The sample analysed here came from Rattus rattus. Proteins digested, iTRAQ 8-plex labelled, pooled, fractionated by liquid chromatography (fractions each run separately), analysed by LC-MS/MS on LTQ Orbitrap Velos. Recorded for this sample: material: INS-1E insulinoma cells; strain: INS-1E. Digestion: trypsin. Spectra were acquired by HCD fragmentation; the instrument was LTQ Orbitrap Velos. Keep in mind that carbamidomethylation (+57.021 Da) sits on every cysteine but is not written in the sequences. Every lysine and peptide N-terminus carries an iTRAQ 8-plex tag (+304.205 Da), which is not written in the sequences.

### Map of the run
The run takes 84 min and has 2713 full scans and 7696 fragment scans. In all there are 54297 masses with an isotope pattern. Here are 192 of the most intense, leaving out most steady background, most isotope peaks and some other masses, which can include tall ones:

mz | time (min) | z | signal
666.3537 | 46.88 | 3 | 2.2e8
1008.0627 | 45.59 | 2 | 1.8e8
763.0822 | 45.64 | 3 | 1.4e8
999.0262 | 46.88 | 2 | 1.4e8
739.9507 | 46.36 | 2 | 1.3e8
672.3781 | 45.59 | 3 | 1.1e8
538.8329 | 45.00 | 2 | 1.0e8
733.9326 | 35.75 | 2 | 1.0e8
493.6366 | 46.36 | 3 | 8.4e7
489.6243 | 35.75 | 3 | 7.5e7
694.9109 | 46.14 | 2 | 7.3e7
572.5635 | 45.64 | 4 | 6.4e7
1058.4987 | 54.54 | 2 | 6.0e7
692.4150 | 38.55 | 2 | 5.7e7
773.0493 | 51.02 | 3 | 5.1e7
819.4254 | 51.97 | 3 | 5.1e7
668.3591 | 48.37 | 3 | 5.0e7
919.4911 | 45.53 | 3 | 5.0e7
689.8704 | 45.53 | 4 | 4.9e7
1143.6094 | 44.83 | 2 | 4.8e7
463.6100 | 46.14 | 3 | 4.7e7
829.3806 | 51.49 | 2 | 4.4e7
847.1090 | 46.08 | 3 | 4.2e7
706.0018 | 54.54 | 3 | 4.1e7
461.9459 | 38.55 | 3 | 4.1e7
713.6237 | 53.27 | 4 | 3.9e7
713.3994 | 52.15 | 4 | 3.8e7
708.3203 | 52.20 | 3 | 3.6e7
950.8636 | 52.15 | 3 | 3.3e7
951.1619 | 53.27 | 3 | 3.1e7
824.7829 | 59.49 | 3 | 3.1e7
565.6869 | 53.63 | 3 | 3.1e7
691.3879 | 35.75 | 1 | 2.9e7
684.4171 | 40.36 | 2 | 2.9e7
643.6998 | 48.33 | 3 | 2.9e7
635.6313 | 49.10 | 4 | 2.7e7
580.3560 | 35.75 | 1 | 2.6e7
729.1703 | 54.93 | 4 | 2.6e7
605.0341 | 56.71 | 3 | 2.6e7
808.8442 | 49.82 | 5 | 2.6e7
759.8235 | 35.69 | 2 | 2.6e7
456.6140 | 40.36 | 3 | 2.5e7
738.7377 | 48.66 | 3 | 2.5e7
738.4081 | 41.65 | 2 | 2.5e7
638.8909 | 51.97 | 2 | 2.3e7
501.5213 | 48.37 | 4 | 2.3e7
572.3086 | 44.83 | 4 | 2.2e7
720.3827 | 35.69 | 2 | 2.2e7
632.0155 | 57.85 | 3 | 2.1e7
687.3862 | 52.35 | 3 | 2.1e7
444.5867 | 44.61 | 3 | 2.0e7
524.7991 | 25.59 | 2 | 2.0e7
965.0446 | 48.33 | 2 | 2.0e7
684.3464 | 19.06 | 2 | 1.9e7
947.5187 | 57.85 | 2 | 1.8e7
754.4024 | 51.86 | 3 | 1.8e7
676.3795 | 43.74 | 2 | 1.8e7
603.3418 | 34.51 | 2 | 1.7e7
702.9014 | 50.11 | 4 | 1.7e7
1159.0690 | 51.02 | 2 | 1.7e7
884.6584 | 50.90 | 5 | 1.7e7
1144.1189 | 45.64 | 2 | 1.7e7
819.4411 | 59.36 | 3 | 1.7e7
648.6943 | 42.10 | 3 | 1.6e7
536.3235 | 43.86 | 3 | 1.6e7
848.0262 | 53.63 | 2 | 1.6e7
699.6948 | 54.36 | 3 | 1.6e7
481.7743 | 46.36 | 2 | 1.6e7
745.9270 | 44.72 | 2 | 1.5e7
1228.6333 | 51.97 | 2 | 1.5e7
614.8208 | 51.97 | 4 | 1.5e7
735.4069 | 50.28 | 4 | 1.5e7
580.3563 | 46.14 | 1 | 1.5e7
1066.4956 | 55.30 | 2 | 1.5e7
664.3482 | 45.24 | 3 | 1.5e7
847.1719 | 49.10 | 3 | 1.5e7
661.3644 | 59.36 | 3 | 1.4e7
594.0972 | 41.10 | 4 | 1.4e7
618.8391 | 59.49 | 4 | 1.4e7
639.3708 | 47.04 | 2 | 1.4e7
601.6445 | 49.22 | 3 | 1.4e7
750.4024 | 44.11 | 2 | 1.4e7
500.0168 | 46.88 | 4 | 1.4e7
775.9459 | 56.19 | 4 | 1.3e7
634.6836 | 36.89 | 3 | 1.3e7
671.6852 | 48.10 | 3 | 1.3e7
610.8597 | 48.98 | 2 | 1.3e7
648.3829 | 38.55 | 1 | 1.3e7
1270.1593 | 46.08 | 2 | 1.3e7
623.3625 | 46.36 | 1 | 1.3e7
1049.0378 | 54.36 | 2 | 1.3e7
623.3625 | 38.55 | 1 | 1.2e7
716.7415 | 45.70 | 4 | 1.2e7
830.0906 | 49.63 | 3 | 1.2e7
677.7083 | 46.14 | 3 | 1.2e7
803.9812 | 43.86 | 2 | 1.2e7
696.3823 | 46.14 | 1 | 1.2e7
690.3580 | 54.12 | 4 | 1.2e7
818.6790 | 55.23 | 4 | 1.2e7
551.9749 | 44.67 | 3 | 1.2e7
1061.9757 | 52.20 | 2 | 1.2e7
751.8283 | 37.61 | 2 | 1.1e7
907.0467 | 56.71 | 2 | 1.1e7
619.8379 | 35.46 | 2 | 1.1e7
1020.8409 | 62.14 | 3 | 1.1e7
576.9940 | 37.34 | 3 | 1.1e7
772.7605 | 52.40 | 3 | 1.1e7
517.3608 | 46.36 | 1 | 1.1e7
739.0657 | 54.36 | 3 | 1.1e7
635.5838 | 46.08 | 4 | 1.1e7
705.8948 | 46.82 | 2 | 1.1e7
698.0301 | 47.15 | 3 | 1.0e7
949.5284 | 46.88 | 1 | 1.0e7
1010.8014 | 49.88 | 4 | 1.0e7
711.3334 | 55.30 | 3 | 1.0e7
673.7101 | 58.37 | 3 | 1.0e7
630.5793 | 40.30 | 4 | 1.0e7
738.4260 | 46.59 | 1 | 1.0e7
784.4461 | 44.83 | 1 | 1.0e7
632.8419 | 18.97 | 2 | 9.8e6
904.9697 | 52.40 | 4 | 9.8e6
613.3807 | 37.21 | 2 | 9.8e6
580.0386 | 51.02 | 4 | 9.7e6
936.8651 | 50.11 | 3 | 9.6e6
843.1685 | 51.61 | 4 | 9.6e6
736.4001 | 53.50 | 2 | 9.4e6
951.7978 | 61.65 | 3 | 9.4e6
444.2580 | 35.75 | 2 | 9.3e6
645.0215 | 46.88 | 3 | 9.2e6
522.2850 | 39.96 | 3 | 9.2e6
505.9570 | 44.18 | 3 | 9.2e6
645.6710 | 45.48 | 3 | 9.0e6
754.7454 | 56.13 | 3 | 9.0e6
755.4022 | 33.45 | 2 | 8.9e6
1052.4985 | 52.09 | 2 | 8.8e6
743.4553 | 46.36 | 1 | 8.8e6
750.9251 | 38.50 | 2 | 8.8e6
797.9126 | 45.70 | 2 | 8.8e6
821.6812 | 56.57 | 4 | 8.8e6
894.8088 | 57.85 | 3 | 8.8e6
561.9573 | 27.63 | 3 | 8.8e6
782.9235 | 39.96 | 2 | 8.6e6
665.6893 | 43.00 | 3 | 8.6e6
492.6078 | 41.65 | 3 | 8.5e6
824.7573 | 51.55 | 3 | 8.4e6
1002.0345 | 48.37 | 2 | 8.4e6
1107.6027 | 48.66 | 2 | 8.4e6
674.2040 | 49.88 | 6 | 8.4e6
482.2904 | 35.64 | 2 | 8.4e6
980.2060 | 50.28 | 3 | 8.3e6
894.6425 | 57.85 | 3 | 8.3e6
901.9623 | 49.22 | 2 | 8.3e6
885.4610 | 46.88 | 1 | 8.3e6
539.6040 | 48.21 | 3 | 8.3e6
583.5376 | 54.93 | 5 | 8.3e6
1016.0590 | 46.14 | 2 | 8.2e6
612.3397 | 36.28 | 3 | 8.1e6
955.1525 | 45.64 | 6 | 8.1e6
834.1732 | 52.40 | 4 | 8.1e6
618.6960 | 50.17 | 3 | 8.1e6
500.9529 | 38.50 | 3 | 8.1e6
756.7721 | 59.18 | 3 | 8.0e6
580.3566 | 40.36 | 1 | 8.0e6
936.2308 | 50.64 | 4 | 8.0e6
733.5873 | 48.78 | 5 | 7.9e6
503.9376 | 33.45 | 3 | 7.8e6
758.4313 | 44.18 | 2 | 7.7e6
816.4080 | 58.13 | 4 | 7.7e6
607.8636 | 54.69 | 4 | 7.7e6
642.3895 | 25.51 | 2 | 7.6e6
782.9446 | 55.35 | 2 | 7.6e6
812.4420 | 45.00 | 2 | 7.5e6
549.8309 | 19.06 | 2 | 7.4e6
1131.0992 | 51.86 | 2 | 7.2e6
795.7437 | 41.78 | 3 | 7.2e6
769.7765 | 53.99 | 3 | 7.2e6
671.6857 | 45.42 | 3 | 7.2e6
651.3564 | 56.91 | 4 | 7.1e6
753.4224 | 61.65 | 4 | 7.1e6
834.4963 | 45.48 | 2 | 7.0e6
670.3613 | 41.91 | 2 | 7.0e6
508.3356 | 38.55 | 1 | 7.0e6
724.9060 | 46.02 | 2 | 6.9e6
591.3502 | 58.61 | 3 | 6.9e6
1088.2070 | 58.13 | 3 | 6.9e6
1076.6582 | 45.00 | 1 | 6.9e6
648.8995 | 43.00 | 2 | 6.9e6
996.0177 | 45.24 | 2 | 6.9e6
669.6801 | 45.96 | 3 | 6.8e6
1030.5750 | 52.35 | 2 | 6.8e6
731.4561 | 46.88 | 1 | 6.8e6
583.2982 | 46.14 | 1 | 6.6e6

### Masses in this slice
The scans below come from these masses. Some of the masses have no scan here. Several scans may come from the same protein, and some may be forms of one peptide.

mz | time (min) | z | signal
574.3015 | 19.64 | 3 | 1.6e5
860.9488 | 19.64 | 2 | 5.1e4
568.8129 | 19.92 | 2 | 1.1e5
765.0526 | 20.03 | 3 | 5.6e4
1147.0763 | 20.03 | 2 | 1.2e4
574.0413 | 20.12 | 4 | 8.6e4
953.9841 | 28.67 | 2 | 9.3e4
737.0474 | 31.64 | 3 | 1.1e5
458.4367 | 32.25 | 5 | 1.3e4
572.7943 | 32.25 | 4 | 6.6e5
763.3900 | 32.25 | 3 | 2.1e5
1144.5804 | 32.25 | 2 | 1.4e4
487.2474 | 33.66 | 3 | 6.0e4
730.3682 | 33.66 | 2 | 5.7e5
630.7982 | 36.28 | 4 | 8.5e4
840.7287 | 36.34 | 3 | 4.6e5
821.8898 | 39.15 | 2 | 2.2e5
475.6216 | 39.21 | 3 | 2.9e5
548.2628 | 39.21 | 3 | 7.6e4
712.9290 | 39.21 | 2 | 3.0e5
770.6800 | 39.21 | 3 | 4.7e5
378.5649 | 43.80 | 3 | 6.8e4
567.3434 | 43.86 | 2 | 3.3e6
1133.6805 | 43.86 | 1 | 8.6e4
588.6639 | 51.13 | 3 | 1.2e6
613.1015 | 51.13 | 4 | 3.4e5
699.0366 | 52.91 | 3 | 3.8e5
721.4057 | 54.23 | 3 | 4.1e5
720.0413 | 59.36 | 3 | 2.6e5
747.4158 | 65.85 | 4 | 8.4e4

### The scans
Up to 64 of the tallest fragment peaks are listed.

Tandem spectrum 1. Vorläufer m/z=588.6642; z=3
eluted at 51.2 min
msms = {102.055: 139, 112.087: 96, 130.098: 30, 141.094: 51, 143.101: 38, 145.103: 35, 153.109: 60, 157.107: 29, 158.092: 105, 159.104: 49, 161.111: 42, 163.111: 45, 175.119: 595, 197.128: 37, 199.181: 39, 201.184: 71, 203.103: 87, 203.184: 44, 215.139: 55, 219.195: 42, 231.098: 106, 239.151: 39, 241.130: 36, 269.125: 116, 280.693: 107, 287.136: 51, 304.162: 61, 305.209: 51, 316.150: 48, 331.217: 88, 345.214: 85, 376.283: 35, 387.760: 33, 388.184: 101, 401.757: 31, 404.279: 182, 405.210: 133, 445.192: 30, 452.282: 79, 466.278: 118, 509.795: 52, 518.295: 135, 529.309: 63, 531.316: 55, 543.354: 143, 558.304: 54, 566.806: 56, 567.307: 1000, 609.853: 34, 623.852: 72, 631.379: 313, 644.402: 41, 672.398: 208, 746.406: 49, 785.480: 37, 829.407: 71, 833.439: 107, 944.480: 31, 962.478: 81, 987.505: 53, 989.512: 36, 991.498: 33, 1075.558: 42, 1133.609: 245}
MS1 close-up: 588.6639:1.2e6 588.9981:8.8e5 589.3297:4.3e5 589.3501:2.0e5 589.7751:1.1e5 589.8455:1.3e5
Marked peaks: 175.119 = y1 +R; 304.162 = y2 +E; 405.210 = y3 +T; 518.295 = y4 +I; 631.379 = y5 +L; 746.406 = y6 +D; 833.439 = y7 +S; 962.478 = y8 +E; 1075.558 = y9 +L; 404.279 = b1 +V; 280.693 = b2 2+ +R; 345.214 = b3 2+ +E; 401.757 = b4 2+ +L; 466.278 = b5 2+ +E; 509.795 = b6 2+ +S; 1133.609 = b7 +D; 567.307 = b7 2+; 623.852 = b8 2+ +L; 157.107 = y1-H2O; 158.092 = y1-NH3; 287.136 = y2-NH3; 388.184 = y3-NH3; 944.480 = y8-H2O; 543.354 = b2-NH3; 672.398 = b3-NH3; 785.480 = b4-NH3; 558.304 = b7-H2O 2+; 376.283 = a1; 197.128 = internal IT-H2O; 203.103 = internal TE-CO; 215.139 = internal IT; 231.098 = internal TE; 316.150 = internal SDL; 445.192 = internal LESD; 102.055 = imm(E); 112.087 = imm(R-NH3); 305.209 = intact tag
Leading candidate: VRELESDLITER 99%

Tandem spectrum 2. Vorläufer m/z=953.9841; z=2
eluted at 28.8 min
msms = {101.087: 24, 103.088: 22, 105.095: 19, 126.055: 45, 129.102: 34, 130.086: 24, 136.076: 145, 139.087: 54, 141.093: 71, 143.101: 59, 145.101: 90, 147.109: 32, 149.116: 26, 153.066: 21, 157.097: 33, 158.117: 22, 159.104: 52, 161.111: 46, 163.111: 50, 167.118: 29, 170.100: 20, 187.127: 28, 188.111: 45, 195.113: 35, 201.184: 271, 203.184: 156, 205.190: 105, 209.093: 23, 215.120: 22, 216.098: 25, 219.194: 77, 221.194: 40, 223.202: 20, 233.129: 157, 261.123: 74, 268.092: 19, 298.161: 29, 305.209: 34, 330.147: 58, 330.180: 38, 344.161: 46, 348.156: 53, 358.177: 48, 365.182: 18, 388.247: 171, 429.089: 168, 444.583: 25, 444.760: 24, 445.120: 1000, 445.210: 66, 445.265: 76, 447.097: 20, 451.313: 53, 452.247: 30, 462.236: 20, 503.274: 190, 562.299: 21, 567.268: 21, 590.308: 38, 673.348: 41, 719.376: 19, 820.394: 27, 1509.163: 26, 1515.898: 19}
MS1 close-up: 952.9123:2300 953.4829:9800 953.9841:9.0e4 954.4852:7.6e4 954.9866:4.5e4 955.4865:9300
Marked peaks: none made
Leading candidate: no peptide assigned

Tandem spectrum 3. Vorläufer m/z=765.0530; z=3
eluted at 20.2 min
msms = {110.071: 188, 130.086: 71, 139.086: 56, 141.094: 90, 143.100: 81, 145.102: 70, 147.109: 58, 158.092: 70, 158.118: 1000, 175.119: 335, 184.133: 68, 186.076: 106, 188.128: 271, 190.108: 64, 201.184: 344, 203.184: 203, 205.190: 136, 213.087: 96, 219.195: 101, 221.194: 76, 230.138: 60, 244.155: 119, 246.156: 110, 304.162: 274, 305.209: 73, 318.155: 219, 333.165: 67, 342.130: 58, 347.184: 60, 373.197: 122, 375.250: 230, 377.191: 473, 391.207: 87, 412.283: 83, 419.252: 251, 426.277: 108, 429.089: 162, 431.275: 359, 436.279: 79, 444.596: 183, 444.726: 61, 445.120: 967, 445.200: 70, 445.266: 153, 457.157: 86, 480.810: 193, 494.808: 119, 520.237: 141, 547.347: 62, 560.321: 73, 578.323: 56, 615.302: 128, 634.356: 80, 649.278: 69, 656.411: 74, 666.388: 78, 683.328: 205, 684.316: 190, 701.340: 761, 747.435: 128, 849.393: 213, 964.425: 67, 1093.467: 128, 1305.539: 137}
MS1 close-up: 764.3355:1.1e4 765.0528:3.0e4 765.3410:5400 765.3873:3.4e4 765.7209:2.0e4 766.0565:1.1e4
Marked peaks: 175.119 = y1 +R; 304.162 = y2 +E; 520.237 = y4 +SE; 649.278 = y5 +E; 849.393 = y7 +TV; 964.425 = y8 +D; 1093.467 = y9 +E; 1305.539 = y11 +PD; 419.252 = b1 +N; 426.277 = b2 2+ +K; 494.808 = b3 2+ +H; 158.092 = y1-NH3; 110.071 = imm(H); 305.209 = intact tag
Leading candidate: NKHPDEDTVESEER 99%

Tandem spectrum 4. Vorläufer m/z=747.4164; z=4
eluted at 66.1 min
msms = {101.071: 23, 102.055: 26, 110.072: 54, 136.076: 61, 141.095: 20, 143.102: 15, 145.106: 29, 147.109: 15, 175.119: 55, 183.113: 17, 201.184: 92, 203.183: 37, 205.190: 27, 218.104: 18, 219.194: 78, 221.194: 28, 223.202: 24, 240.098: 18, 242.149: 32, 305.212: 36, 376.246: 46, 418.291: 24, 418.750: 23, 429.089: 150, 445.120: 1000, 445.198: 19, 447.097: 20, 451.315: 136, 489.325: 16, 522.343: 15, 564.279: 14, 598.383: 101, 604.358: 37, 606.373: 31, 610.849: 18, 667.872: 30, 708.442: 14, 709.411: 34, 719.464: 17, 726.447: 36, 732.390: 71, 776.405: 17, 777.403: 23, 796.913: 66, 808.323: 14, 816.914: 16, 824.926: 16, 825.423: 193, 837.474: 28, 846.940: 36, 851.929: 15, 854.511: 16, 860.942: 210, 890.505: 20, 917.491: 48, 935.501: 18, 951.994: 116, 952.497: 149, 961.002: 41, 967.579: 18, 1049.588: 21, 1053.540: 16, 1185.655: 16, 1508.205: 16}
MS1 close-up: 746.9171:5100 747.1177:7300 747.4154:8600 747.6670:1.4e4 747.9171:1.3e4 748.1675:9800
Marked peaks: 451.315 = y1 +K; 598.383 = y2 +F; 726.447 = y3 +Q; 854.511 = y4 +Q; 967.579 = y5 +L; 376.246 = b1 +A; 489.325 = b2 +I; 604.358 = b3 +D; 610.849 = b8 2+; 667.872 = b9 2+ +N; 732.390 = b10 2+ +E; 796.913 = b11 2+ +E; 825.423 = b12 2+ +G; 860.942 = b13 2+ +A; 917.491 = b14 2+ +L; 961.002 = b15 2+ +S; 708.442 = y3-H2O; 709.411 = y3-NH3; 837.474 = y4-NH3; 816.914 = b12-NH3 2+; 851.929 = b13-H2O 2+; 951.994 = b15-H2O 2+; 952.497 = b15-NH3 2+; 242.149 = internal GAL; 101.071 = imm(Q); 102.055 = imm(E); 305.212 = intact tag
Leading candidate: AIDALREFNEEGALSVLQQFK 99%

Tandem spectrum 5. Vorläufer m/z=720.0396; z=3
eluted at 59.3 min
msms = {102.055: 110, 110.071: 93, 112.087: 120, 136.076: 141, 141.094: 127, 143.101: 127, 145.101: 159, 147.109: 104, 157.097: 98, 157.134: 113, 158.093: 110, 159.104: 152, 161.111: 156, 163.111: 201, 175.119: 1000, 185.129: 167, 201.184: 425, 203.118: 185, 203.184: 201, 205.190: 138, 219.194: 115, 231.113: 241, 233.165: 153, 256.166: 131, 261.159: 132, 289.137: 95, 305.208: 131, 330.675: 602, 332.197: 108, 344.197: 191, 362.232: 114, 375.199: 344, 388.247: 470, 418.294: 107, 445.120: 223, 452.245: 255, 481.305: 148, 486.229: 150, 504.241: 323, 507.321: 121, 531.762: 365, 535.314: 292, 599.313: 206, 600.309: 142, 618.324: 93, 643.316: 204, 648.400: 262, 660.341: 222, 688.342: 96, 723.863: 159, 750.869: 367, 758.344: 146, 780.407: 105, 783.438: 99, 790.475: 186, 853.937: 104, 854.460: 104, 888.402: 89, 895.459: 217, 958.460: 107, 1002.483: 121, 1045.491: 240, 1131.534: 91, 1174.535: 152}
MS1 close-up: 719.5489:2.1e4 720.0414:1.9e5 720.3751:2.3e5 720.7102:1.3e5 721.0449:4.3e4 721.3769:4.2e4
Marked peaks: 175.119 = y1 +R; 375.199 = y3 +AE; 504.241 = y4 +E; 660.341 = y5 +R; 330.675 = y5 2+; 531.762 = y9 2+; 688.342 = y12 2+ +ALE; 723.863 = y13 2+ +A; 780.407 = y14 2+ +L; 853.937 = y15 2+ +F; 452.245 = b1 +M[+15.9949]; 599.313 = b2 +F; 783.438 = b4 +LA; 158.093 = y1-NH3; 486.229 = y4-H2O; 643.316 = y5-NH3; 758.344 = y6-NH3; 958.460 = y8-NH3; 1045.491 = y9-NH3; 1174.535 = y10-NH3; 535.314 = b2-CH4SO; 648.400 = b3-CH4SO; 790.475 = b5-CH4SO; 157.134 = internal LA-CO; 185.129 = internal LA; 233.165 = internal FL-CO; 256.166 = internal LAA; 261.159 = internal FL; 332.197 = internal FLA; 102.055 = imm(E); 112.087 = imm(R-NH3); 305.208 = intact tag; 600.309 = b2 M+1
Leading candidate: M[+15.9949]FLAALESSLDREAER 99%

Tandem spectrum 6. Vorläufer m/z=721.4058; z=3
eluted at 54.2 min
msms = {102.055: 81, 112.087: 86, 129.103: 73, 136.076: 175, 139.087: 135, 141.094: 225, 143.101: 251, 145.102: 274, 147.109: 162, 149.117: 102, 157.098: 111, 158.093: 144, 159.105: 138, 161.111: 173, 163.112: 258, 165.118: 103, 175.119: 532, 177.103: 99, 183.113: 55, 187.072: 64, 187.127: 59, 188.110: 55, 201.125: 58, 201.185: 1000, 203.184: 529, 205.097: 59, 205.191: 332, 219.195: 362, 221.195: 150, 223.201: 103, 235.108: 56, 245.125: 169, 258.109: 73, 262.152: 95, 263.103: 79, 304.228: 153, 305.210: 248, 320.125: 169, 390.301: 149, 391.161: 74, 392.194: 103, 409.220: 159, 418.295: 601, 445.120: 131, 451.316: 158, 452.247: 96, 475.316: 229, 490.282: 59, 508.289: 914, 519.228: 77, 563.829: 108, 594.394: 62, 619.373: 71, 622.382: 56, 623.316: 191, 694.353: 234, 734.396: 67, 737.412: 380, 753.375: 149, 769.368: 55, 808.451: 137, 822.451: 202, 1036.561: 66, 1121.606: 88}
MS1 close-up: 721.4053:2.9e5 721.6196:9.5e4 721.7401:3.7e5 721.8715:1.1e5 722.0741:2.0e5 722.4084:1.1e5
Marked peaks: 175.119 = y1 +R; 262.152 = y2 +S; 409.220 = y3 +F; 508.289 = y4 +V; 623.316 = y5 +D; 694.353 = y6 +A; 563.829 = y7 2+ +K; 418.295 = b1 +L; 475.316 = b2 +G; 622.382 = b3 +F; 737.412 = b4 +D; 808.451 = b5 +A; 1036.561 = b7 +ID; 158.093 = y1-NH3; 245.125 = y2-NH3; 392.194 = y3-NH3; 490.282 = y4-H2O; 390.301 = a1; 594.394 = a3; 320.125 = internal GFD; 391.161 = internal GFDA; 619.373 = internal DKA; 734.396 = internal DKAD; 112.087 = imm(R-NH3); 305.210 = intact tag
Leading candidate: LGFDAIDKADVFSR 99%

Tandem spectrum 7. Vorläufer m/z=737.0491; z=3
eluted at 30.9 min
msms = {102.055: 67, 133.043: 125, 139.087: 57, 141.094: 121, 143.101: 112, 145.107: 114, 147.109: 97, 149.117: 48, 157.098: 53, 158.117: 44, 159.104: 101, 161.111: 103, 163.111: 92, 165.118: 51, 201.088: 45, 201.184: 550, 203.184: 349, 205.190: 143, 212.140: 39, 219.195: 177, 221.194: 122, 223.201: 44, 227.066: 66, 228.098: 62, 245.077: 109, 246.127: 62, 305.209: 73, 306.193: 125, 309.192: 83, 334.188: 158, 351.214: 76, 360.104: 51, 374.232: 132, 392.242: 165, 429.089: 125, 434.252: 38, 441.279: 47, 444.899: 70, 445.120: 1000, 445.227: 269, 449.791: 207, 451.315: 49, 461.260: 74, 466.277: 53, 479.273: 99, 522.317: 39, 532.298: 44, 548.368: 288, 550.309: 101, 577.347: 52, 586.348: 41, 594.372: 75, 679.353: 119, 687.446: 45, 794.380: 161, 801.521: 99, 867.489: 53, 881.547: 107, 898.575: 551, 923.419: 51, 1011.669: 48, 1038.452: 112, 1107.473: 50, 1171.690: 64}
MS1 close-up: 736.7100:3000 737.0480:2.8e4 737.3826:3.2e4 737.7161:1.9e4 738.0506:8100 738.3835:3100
Marked peaks: 451.315 = y1 +K; 548.368 = y2 +P; 801.521 = y4 +PR; 898.575 = y5 +P; 449.791 = y5 2+; 1171.690 = y7 +CL; 586.348 = y7 2+; 392.242 = b1 +S; 479.273 = b2 +S; 550.309 = b3 +A; 679.353 = b4 +E; 794.380 = b5 +D; 923.419 = b6 +E; 1038.452 = b7 +D; 687.446 = y3-NH3; 881.547 = y5-NH3; 441.279 = y5-NH3 2+; 461.260 = b2-H2O; 532.298 = b3-H2O; 522.317 = a3; 351.214 = internal PPR; 360.104 = internal DED; 102.055 = imm(E); 133.043 = imm(C(cam)); 305.209 = intact tag
Leading candidate: SSAEDEDCLPPRPK 99%

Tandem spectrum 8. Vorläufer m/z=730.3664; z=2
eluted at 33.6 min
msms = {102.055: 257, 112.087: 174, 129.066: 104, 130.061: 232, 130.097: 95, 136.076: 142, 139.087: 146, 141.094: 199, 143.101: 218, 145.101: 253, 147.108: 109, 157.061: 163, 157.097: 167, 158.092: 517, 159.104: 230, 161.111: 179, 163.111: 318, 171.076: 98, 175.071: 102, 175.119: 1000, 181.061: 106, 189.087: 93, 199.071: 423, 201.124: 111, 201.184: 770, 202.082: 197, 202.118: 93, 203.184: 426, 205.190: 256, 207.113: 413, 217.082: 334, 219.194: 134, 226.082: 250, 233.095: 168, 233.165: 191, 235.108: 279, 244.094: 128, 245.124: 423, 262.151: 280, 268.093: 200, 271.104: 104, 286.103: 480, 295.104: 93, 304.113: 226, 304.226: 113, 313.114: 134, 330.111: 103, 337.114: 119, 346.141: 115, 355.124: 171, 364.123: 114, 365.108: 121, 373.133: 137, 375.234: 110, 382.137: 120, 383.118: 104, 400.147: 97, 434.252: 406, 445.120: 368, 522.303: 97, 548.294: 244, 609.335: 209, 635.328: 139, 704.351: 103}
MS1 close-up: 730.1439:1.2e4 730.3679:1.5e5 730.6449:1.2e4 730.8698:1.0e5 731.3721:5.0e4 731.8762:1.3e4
Marked peaks: 175.119 = y1 +R; 262.151 = y2 +S; 375.234 = y3 +I; 522.303 = y4 +F; 609.335 = y5 +S; 434.252 = b1 +E; 548.294 = b2 +N; 635.328 = b3 +S; 158.092 = y1-NH3; 245.124 = y2-NH3; 704.351 = b4-H2O; 286.103 = internal SSE-H2O; 304.113 = internal SSE; 102.055 = imm(E); 112.087 = imm(R-NH3)
Leading candidate: ENSSESFISR 99%

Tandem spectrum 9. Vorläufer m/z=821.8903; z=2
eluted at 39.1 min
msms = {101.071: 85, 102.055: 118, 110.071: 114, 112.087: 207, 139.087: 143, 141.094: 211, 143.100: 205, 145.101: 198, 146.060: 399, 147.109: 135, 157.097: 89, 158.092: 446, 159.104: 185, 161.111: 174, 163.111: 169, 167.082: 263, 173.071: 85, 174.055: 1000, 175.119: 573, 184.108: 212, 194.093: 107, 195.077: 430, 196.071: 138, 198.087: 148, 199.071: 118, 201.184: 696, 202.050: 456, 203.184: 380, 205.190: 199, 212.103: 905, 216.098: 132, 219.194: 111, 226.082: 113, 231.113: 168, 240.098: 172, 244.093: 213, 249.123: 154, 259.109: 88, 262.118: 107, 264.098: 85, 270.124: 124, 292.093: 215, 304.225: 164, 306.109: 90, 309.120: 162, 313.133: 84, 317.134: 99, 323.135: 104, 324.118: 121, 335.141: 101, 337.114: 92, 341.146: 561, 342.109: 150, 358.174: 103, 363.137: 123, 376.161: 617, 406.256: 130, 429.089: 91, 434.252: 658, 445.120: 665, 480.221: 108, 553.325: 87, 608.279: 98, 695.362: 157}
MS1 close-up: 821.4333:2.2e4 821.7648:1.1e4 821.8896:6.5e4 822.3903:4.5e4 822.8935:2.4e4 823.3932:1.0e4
Marked peaks: 175.119 = y1 +R; 480.221 = y3 +SW[+31.9898]; 608.279 = y4 +Q; 434.252 = b1 +E; 695.362 = b3 +FN; 158.092 = y1-NH3; 376.161 = y2-NH3; 406.256 = a1; 553.325 = a2; 101.071 = imm(Q); 102.055 = imm(E); 112.087 = imm(R-NH3)
Leading candidate: EFNPNEQSW[+31.9898]R 90%

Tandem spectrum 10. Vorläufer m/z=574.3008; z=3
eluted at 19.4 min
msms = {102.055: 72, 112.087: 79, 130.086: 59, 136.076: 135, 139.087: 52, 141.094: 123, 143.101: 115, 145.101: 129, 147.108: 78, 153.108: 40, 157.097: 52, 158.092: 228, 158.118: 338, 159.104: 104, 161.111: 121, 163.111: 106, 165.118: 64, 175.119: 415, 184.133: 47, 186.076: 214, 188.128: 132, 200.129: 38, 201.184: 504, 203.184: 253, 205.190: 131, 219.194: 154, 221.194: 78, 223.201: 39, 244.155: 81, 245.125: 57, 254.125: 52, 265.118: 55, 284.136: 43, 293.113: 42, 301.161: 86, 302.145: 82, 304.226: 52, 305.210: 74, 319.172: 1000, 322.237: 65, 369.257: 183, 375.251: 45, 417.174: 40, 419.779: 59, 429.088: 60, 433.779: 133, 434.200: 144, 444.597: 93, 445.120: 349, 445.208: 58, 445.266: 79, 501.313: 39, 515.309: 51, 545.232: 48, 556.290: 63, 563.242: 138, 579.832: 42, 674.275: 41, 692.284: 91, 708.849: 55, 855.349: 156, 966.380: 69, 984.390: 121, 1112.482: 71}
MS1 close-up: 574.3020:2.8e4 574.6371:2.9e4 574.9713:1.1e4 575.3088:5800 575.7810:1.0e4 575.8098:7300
Marked peaks: 175.119 = y1 +R; 319.172 = y3 +GS; 434.200 = y4 +D; 563.242 = y5 +E; 692.284 = y6 +E; 855.349 = y7 +Y; 984.390 = y8 +E; 369.257 = b1 2+ +K; 433.779 = b2 2+ +E; 515.309 = b3 2+ +Y; 579.832 = b4 2+ +E; 158.092 = y1-NH3; 245.125 = y2-NH3; 301.161 = y3-H2O; 302.145 = y3-NH3; 417.174 = y4-NH3; 545.232 = y5-H2O; 674.275 = y6-H2O; 966.380 = y8-H2O; 265.118 = internal EY-CO; 293.113 = internal EY; 102.055 = imm(E); 112.087 = imm(R-NH3); 136.076 = imm(Y); 305.210 = intact tag
Leading candidate: KEYEEDGSR 99%

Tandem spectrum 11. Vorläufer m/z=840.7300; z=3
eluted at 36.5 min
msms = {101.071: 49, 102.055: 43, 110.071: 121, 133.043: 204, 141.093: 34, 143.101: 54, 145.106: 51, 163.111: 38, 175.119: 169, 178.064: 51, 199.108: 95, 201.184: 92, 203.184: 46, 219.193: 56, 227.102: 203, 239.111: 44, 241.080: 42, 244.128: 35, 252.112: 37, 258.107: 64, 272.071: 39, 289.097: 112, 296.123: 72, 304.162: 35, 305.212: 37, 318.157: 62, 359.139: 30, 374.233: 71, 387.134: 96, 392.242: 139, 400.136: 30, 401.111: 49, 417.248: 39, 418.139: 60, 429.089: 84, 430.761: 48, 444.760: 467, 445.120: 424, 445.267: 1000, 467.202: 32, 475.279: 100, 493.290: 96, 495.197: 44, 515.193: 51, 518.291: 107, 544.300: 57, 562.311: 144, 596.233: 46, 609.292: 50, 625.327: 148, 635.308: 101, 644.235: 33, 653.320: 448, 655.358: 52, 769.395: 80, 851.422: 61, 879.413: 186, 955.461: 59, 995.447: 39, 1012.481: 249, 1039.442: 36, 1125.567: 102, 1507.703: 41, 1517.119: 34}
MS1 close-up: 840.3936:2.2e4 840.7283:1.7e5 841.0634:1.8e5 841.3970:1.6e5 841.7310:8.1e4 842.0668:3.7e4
Marked peaks: 175.119 = y1 +R; 304.162 = y2 +E; 417.248 = y3 +L; 518.291 = y4 +T; 655.358 = y5 +H; 769.395 = y6 +N; 955.461 = y8 +GE; 1012.481 = y9 +G; 1125.567 = y10 +I; 392.242 = b1 +S; 493.290 = b2 +T; 653.320 = b3 +C; 879.413 = b5 +PE; 1039.442 = b6 +C; 995.447 = y9-NH3; 475.279 = b2-H2O; 635.308 = b3-H2O; 625.327 = a3; 851.422 = a5; 359.139 = internal TCP; 387.134 = internal CPE; 418.139 = internal ECQ; 515.193 = internal PECQ; 644.235 = internal PECQE; 101.071 = imm(Q); 102.055 = imm(E); 110.071 = imm(H); 133.043 = imm(C(cam)); 305.212 = intact tag
Leading candidate: STCPECQEVIGGENHTLER 99%

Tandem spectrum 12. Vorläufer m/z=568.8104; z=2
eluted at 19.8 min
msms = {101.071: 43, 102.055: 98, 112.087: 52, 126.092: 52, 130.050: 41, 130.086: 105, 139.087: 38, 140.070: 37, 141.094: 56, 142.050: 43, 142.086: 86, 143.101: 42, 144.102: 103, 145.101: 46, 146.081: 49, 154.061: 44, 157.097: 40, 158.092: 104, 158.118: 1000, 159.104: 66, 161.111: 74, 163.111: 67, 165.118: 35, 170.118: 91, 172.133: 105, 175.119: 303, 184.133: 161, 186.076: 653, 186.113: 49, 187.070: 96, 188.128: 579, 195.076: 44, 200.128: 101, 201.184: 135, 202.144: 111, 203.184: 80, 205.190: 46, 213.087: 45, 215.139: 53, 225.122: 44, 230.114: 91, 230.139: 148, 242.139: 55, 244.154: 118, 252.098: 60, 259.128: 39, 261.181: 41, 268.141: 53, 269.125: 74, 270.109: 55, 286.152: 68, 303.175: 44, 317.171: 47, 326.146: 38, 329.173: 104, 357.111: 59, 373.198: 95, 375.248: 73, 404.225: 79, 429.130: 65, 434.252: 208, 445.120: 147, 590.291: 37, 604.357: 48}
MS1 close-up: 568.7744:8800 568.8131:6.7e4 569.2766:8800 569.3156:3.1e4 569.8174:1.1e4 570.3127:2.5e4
Marked peaks: 175.119 = y1 +R; 303.175 = y2 +Q; 404.225 = y3 +T; 590.291 = y5 +GE; 434.252 = b1 +E; 604.357 = b3 +LG; 158.092 = y1-NH3; 286.152 = y2-NH3; 101.071 = imm(Q); 102.055 = imm(E); 112.087 = imm(R-NH3)
Leading candidate: ELGETQR 90%

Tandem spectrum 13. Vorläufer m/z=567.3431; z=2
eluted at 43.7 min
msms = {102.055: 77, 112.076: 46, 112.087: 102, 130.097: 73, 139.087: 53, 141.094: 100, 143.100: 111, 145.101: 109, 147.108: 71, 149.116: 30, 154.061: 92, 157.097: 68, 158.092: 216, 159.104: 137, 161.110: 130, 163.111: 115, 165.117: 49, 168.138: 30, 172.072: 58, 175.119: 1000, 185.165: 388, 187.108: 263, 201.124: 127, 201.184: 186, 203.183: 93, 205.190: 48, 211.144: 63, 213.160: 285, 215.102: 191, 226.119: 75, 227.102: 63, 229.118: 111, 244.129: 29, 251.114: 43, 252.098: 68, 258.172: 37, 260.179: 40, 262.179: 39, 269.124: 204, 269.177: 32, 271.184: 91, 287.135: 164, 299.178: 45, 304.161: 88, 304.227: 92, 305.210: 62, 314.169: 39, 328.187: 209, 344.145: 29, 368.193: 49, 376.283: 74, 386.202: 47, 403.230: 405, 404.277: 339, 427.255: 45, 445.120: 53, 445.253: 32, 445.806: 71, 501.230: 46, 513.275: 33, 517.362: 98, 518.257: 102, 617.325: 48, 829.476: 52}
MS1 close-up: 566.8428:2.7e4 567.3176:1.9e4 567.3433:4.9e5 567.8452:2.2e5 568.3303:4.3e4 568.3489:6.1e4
Marked peaks: 175.119 = y1 +R; 304.161 = y2 +E; 403.230 = y3 +V; 518.257 = y4 +D; 617.325 = y5 +V; 404.277 = b1 +V; 517.362 = b2 +L; 158.092 = y1-NH3; 287.135 = y2-NH3; 386.202 = y3-NH3; 501.230 = y4-NH3; 376.283 = a1; 314.169 = internal VDV; 328.187 = internal LVD; 344.145 = internal DVE; 427.255 = internal LVDV; 102.055 = imm(E); 112.087 = imm(R-NH3); 305.210 = intact tag
Leading candidate: VLVDVER 99%

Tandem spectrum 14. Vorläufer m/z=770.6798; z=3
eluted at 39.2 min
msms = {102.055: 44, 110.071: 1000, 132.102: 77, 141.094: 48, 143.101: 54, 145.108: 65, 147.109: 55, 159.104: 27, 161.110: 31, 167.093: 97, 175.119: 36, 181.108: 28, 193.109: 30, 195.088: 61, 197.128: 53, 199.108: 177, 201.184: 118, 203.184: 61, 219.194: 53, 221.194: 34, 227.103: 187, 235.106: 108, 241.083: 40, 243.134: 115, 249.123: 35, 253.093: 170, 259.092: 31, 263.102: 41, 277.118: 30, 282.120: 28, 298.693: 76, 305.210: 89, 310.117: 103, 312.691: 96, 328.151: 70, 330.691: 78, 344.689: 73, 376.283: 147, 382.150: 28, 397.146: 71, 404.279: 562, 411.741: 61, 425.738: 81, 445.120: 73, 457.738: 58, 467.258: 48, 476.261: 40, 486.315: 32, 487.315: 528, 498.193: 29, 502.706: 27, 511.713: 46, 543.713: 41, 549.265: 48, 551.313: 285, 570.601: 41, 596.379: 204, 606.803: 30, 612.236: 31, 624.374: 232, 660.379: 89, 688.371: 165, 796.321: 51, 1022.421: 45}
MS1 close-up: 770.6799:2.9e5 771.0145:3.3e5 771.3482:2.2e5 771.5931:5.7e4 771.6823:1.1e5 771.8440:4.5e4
Marked peaks: none made
Leading candidate: unassigned

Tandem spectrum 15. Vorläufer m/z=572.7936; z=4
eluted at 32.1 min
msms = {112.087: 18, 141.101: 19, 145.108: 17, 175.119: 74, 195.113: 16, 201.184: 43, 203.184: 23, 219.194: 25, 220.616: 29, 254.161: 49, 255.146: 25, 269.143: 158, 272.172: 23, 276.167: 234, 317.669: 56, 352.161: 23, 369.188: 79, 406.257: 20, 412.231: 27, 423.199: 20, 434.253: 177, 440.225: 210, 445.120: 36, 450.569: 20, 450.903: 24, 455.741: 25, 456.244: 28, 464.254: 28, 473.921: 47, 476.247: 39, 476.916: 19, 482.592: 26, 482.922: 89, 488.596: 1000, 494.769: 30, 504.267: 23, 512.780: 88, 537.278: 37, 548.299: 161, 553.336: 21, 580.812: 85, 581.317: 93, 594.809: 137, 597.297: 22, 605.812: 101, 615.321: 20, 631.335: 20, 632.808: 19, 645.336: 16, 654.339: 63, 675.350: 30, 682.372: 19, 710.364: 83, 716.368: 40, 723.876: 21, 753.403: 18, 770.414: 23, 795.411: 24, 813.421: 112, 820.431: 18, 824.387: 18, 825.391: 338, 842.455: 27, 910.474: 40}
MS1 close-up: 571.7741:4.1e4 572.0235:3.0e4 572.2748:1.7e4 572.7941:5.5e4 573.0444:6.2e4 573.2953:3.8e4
Marked peaks: 175.119 = y1 +R; 276.167 = y2 +T; 476.247 = y4 +AE; 464.254 = y8 2+; 512.780 = y9 2+ +P; 548.299 = y10 2+ +A; 605.812 = y11 2+ +D; 456.244 = y12 3+ +R; 488.596 = y13 3+ +P; 434.253 = b1 +E; 710.364 = b3 +FE; 825.391 = b4 +D; 597.297 = b7 2+ +PRD; 632.808 = b8 2+ +A; 615.321 = y5-NH3; 716.368 = y6-NH3; 813.421 = y7-NH3; 910.474 = y8-NH3; 455.741 = y8-NH3 2+; 504.267 = y9-NH3 2+; 675.350 = y12-NH3 2+; 723.876 = y13-NH3 2+; 406.257 = a1; 682.372 = a3; 195.113 = internal PP; 254.161 = internal PR; 369.188 = internal DPR; 440.225 = internal PRDA; 537.278 = internal PRDAP; 112.087 = imm(R-NH3)
Leading candidate: EFEDPRDAPPPTRAETR 99%

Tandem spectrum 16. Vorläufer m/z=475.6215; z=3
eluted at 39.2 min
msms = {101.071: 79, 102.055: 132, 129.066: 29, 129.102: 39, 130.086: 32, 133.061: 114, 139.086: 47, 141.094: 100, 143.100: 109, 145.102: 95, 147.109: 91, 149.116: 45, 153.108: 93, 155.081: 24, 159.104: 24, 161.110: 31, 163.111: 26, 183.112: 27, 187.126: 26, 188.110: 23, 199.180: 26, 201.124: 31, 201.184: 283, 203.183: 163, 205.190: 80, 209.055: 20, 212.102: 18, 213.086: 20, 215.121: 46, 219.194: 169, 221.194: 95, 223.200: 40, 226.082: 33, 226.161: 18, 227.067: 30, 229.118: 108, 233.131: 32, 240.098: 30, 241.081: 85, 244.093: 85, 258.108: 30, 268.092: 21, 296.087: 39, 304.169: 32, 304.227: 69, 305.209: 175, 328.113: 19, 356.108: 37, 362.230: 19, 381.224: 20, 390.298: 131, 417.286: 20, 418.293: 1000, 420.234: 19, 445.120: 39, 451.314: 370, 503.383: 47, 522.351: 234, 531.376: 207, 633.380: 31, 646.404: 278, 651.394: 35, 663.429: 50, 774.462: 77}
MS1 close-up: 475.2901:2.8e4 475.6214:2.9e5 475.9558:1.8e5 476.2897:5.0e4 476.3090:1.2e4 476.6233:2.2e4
Marked peaks: 451.314 = y1 +K; 226.161 = y1 2+; 522.351 = y2 +A; 651.394 = y3 +E; 418.293 = b1 +L; 531.376 = b2 +L; 646.404 = b3 +D; 774.462 = b4 +Q; 633.380 = y3-H2O; 381.224 = y4-H2O 2+; 390.298 = a1; 503.383 = a2; 201.124 = internal LD-CO; 229.118 = internal LD; 240.098 = internal QE-H2O; 244.093 = internal DQ; 258.108 = internal QE; 101.071 = imm(Q); 102.055 = imm(E); 305.209 = intact tag
Leading candidate: LLDQEAK 99%

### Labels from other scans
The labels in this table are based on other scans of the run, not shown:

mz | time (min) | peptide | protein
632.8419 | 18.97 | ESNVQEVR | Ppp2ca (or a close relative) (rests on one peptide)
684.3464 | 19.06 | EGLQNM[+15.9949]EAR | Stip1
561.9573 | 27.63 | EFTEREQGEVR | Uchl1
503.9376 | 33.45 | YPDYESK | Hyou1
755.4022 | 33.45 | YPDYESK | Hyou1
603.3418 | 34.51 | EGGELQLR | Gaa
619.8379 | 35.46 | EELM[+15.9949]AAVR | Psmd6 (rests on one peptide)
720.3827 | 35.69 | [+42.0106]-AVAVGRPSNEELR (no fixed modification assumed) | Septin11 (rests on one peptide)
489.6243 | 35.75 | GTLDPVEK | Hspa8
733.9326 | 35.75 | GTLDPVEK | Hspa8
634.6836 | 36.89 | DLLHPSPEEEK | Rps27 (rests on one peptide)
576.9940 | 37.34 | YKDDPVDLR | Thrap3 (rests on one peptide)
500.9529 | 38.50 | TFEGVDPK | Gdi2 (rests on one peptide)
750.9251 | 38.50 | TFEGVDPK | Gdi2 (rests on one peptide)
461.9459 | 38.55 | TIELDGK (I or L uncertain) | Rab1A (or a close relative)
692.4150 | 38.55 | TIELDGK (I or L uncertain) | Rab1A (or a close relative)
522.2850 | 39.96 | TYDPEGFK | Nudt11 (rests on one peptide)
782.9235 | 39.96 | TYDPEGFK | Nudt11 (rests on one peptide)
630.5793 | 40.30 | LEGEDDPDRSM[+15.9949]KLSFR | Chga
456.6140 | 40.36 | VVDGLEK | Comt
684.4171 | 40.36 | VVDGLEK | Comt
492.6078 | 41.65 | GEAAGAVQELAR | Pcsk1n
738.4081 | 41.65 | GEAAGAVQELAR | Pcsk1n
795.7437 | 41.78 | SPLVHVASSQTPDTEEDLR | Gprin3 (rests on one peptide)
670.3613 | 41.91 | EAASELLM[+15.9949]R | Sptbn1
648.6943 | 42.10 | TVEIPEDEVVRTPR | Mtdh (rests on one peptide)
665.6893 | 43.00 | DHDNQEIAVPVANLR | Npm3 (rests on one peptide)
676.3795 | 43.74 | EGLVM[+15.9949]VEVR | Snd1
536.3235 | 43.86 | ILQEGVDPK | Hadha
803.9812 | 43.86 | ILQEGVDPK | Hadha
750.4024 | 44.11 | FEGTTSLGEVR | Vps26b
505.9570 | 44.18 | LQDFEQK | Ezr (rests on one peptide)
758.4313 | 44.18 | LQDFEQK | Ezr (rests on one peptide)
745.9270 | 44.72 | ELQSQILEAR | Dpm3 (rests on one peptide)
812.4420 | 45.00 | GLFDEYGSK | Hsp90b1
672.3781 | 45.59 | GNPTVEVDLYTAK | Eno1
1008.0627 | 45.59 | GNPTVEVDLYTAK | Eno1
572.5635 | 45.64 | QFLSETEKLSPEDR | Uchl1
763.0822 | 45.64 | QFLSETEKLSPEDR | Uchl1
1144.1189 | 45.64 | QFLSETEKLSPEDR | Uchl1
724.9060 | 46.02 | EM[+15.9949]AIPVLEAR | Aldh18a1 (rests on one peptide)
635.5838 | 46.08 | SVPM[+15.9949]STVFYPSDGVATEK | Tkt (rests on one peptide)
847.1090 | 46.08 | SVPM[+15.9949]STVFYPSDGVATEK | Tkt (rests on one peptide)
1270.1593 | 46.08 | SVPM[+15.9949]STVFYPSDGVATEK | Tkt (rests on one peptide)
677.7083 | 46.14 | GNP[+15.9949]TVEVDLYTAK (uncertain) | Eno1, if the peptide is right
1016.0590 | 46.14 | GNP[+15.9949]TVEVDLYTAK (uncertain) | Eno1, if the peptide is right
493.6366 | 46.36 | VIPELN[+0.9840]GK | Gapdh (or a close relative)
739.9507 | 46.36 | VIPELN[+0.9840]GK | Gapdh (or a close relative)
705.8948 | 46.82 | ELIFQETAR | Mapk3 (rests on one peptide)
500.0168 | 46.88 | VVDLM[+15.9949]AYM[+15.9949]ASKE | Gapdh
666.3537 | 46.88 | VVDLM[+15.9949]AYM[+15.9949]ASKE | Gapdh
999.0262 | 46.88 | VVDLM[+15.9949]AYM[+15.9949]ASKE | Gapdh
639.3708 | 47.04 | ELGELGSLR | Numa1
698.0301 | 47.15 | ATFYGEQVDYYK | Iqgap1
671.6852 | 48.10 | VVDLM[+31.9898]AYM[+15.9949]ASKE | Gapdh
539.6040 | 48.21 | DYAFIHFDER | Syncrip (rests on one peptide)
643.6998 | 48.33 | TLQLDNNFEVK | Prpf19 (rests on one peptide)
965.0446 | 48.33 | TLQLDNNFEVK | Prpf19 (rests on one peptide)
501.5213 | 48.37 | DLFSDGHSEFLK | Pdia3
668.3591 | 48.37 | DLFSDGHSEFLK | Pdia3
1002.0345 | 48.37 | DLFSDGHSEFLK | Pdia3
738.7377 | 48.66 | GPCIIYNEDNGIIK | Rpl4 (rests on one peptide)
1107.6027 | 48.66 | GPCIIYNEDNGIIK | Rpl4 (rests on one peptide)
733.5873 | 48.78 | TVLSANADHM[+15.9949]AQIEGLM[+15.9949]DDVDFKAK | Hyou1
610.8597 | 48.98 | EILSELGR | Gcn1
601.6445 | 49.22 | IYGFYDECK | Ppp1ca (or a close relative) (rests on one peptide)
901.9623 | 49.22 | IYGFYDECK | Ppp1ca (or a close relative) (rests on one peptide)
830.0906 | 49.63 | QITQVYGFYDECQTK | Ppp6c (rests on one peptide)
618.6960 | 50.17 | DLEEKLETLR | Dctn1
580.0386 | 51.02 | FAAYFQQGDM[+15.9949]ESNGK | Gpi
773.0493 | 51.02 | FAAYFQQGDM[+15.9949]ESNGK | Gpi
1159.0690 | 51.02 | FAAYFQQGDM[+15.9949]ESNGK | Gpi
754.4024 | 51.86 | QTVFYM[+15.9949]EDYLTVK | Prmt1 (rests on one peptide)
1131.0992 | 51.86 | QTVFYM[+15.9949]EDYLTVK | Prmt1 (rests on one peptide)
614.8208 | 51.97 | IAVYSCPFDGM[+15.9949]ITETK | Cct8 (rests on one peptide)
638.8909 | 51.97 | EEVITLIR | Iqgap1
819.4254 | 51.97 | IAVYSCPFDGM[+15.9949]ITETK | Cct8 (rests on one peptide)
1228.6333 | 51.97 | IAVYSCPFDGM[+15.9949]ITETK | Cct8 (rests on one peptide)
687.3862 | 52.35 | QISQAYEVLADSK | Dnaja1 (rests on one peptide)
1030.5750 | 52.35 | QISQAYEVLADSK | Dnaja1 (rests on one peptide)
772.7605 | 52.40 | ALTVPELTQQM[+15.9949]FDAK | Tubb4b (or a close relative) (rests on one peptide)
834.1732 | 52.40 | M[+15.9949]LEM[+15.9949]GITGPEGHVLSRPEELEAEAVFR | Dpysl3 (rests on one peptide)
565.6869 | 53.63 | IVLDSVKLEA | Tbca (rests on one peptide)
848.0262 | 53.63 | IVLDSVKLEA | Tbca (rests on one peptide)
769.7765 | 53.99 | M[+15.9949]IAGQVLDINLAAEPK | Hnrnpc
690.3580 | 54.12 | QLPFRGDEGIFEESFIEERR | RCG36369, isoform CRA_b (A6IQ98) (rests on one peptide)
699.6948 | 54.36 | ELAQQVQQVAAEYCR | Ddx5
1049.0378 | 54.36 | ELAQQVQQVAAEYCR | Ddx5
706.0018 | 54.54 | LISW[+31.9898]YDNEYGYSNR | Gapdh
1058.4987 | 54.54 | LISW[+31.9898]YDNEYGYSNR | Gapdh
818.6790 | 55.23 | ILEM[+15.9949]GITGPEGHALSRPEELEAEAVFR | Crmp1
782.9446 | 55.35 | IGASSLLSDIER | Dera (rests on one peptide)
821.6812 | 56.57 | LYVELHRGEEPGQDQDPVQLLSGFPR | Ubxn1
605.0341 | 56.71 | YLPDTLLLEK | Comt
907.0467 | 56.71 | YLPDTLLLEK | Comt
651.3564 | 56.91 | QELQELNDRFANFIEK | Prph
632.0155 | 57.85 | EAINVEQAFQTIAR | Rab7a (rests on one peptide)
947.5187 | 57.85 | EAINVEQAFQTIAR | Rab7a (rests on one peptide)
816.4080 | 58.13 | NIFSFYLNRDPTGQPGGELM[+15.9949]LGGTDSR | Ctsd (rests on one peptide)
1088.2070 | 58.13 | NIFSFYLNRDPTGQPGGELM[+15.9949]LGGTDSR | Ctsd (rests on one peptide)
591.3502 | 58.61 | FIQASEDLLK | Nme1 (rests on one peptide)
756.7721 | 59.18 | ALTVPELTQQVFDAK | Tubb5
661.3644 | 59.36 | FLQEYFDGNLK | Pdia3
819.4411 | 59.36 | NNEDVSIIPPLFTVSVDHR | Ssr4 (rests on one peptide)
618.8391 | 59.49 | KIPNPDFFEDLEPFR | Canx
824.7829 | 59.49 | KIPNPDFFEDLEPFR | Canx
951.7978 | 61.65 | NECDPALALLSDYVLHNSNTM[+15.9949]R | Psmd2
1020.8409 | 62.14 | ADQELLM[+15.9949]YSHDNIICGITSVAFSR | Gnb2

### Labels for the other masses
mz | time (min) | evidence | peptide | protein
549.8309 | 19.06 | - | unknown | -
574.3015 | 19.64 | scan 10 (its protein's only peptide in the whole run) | KEYEEDGSR | Actr1b (rests on one peptide)
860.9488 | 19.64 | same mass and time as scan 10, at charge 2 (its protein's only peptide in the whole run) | KEYEEDGSR | Actr1b (rests on one peptide)
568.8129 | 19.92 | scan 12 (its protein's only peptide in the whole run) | ELGETQR | Dhx30 (rests on one peptide)
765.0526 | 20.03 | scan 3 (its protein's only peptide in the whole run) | NKHPDEDTVESEER | Ppp4r2 (rests on one peptide)
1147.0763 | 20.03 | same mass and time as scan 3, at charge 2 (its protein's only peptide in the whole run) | NKHPDEDTVESEER | Ppp4r2 (rests on one peptide)
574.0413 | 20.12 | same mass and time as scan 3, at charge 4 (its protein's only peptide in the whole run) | NKHPDEDTVESEER | Ppp4r2 (rests on one peptide)
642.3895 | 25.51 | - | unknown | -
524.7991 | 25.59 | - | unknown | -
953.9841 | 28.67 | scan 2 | unknown | -
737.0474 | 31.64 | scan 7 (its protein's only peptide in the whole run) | SSAEDEDCLPPRPK | Larp7 (rests on one peptide)
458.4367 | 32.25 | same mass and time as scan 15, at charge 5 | EFEDPRDAPPPTRAETR | Snrnp70
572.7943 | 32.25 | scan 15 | EFEDPRDAPPPTRAETR | Snrnp70
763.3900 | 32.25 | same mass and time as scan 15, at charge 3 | EFEDPRDAPPPTRAETR | Snrnp70
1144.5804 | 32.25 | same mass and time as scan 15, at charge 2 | EFEDPRDAPPPTRAETR | Snrnp70
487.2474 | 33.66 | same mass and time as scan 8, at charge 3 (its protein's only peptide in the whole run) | ENSSESFISR | Ankfy1 (rests on one peptide)
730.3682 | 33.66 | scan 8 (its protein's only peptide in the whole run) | ENSSESFISR | Ankfy1 (rests on one peptide)
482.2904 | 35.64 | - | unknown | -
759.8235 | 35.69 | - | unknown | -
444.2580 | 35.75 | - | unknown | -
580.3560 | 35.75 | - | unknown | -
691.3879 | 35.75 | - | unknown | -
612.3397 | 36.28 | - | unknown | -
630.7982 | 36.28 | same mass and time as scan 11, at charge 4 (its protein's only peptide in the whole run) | STCPECQEVIGGENHTLER | Znfx1 (rests on one peptide)
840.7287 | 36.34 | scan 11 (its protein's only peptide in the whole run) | STCPECQEVIGGENHTLER | Znfx1 (rests on one peptide)
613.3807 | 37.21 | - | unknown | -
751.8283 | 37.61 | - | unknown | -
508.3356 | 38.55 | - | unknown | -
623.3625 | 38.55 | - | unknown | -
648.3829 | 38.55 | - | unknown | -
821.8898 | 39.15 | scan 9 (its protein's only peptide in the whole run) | EFNPNEQSW[+31.9898]R | Dnaja4 (rests on one peptide)
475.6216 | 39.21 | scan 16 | LLDQEAK | Golga4
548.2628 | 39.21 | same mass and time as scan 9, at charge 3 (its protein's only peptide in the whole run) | EFNPNEQSW[+31.9898]R | Dnaja4 (rests on one peptide)
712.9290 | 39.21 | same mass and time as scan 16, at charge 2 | LLDQEAK | Golga4
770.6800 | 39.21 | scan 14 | unknown | -
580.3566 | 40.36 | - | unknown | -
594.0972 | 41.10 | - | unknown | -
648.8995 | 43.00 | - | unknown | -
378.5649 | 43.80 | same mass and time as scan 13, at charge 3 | VLVDVER | Snrnp70
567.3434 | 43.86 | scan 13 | VLVDVER | Snrnp70
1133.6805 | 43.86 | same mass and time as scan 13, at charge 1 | VLVDVER | Snrnp70
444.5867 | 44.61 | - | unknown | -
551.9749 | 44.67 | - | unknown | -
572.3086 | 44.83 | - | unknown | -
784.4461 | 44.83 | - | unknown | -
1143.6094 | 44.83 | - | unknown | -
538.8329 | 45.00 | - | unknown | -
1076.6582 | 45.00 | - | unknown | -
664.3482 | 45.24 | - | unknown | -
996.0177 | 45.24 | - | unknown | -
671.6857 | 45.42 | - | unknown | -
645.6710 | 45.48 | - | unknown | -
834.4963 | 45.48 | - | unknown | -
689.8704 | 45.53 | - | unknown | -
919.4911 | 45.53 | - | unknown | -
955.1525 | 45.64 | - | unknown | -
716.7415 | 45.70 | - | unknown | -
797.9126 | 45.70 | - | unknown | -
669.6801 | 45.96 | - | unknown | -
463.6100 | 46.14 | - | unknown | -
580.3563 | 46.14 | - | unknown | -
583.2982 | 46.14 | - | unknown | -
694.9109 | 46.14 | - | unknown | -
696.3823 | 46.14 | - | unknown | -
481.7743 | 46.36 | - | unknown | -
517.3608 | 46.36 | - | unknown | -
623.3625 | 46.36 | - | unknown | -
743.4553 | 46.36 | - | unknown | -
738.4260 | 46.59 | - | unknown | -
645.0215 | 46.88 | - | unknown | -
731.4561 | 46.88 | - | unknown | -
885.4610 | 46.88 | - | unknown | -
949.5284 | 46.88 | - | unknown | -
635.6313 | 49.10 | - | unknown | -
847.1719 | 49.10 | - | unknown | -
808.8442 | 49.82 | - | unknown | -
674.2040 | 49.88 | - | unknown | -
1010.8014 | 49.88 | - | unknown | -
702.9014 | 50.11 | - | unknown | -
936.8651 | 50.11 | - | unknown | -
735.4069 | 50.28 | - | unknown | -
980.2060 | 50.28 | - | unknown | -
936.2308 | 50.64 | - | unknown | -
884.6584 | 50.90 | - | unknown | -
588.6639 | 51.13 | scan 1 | VRELESDLITER | Golga4
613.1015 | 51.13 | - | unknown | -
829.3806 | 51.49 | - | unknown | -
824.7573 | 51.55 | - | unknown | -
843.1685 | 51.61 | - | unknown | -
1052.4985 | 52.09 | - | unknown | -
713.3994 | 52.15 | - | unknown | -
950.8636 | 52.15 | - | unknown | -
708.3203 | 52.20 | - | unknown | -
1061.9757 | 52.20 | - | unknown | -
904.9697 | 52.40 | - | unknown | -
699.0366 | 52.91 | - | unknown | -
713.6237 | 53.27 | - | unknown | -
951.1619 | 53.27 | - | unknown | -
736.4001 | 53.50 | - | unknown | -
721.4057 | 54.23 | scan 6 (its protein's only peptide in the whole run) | LGFDAIDKADVFSR | Sugp2 (rests on one peptide)
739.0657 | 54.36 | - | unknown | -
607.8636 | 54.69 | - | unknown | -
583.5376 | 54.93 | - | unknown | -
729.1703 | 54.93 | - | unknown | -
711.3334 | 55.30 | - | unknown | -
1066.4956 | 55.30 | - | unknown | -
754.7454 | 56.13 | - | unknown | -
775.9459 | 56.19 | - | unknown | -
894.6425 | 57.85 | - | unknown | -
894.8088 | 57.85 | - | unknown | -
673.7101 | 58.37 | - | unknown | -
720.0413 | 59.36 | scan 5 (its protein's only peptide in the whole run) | M[+15.9949]FLAALESSLDREAER | Trim72 (rests on one peptide)
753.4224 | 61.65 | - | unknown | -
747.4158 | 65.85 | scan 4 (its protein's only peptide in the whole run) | AIDALREFNEEGALSVLQQFK | Hnrnpr (rests on one peptide)

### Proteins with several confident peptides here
- Scans 1 and 16: 2 peptides of Golgin subfamily A member 4 (Golga4, Q5U4E6, Rattus norvegicus). These scans cover residues 1015-1021 and 1887-1898 of its 2259 residues.
- Scans 13 and 15: 2 peptides of U1 small nuclear ribonucleoprotein 70 kDa (Snrnp70, F7FIU1, Rattus norvegicus). These scans cover residues 47-63 and 174-180 of its 451 residues.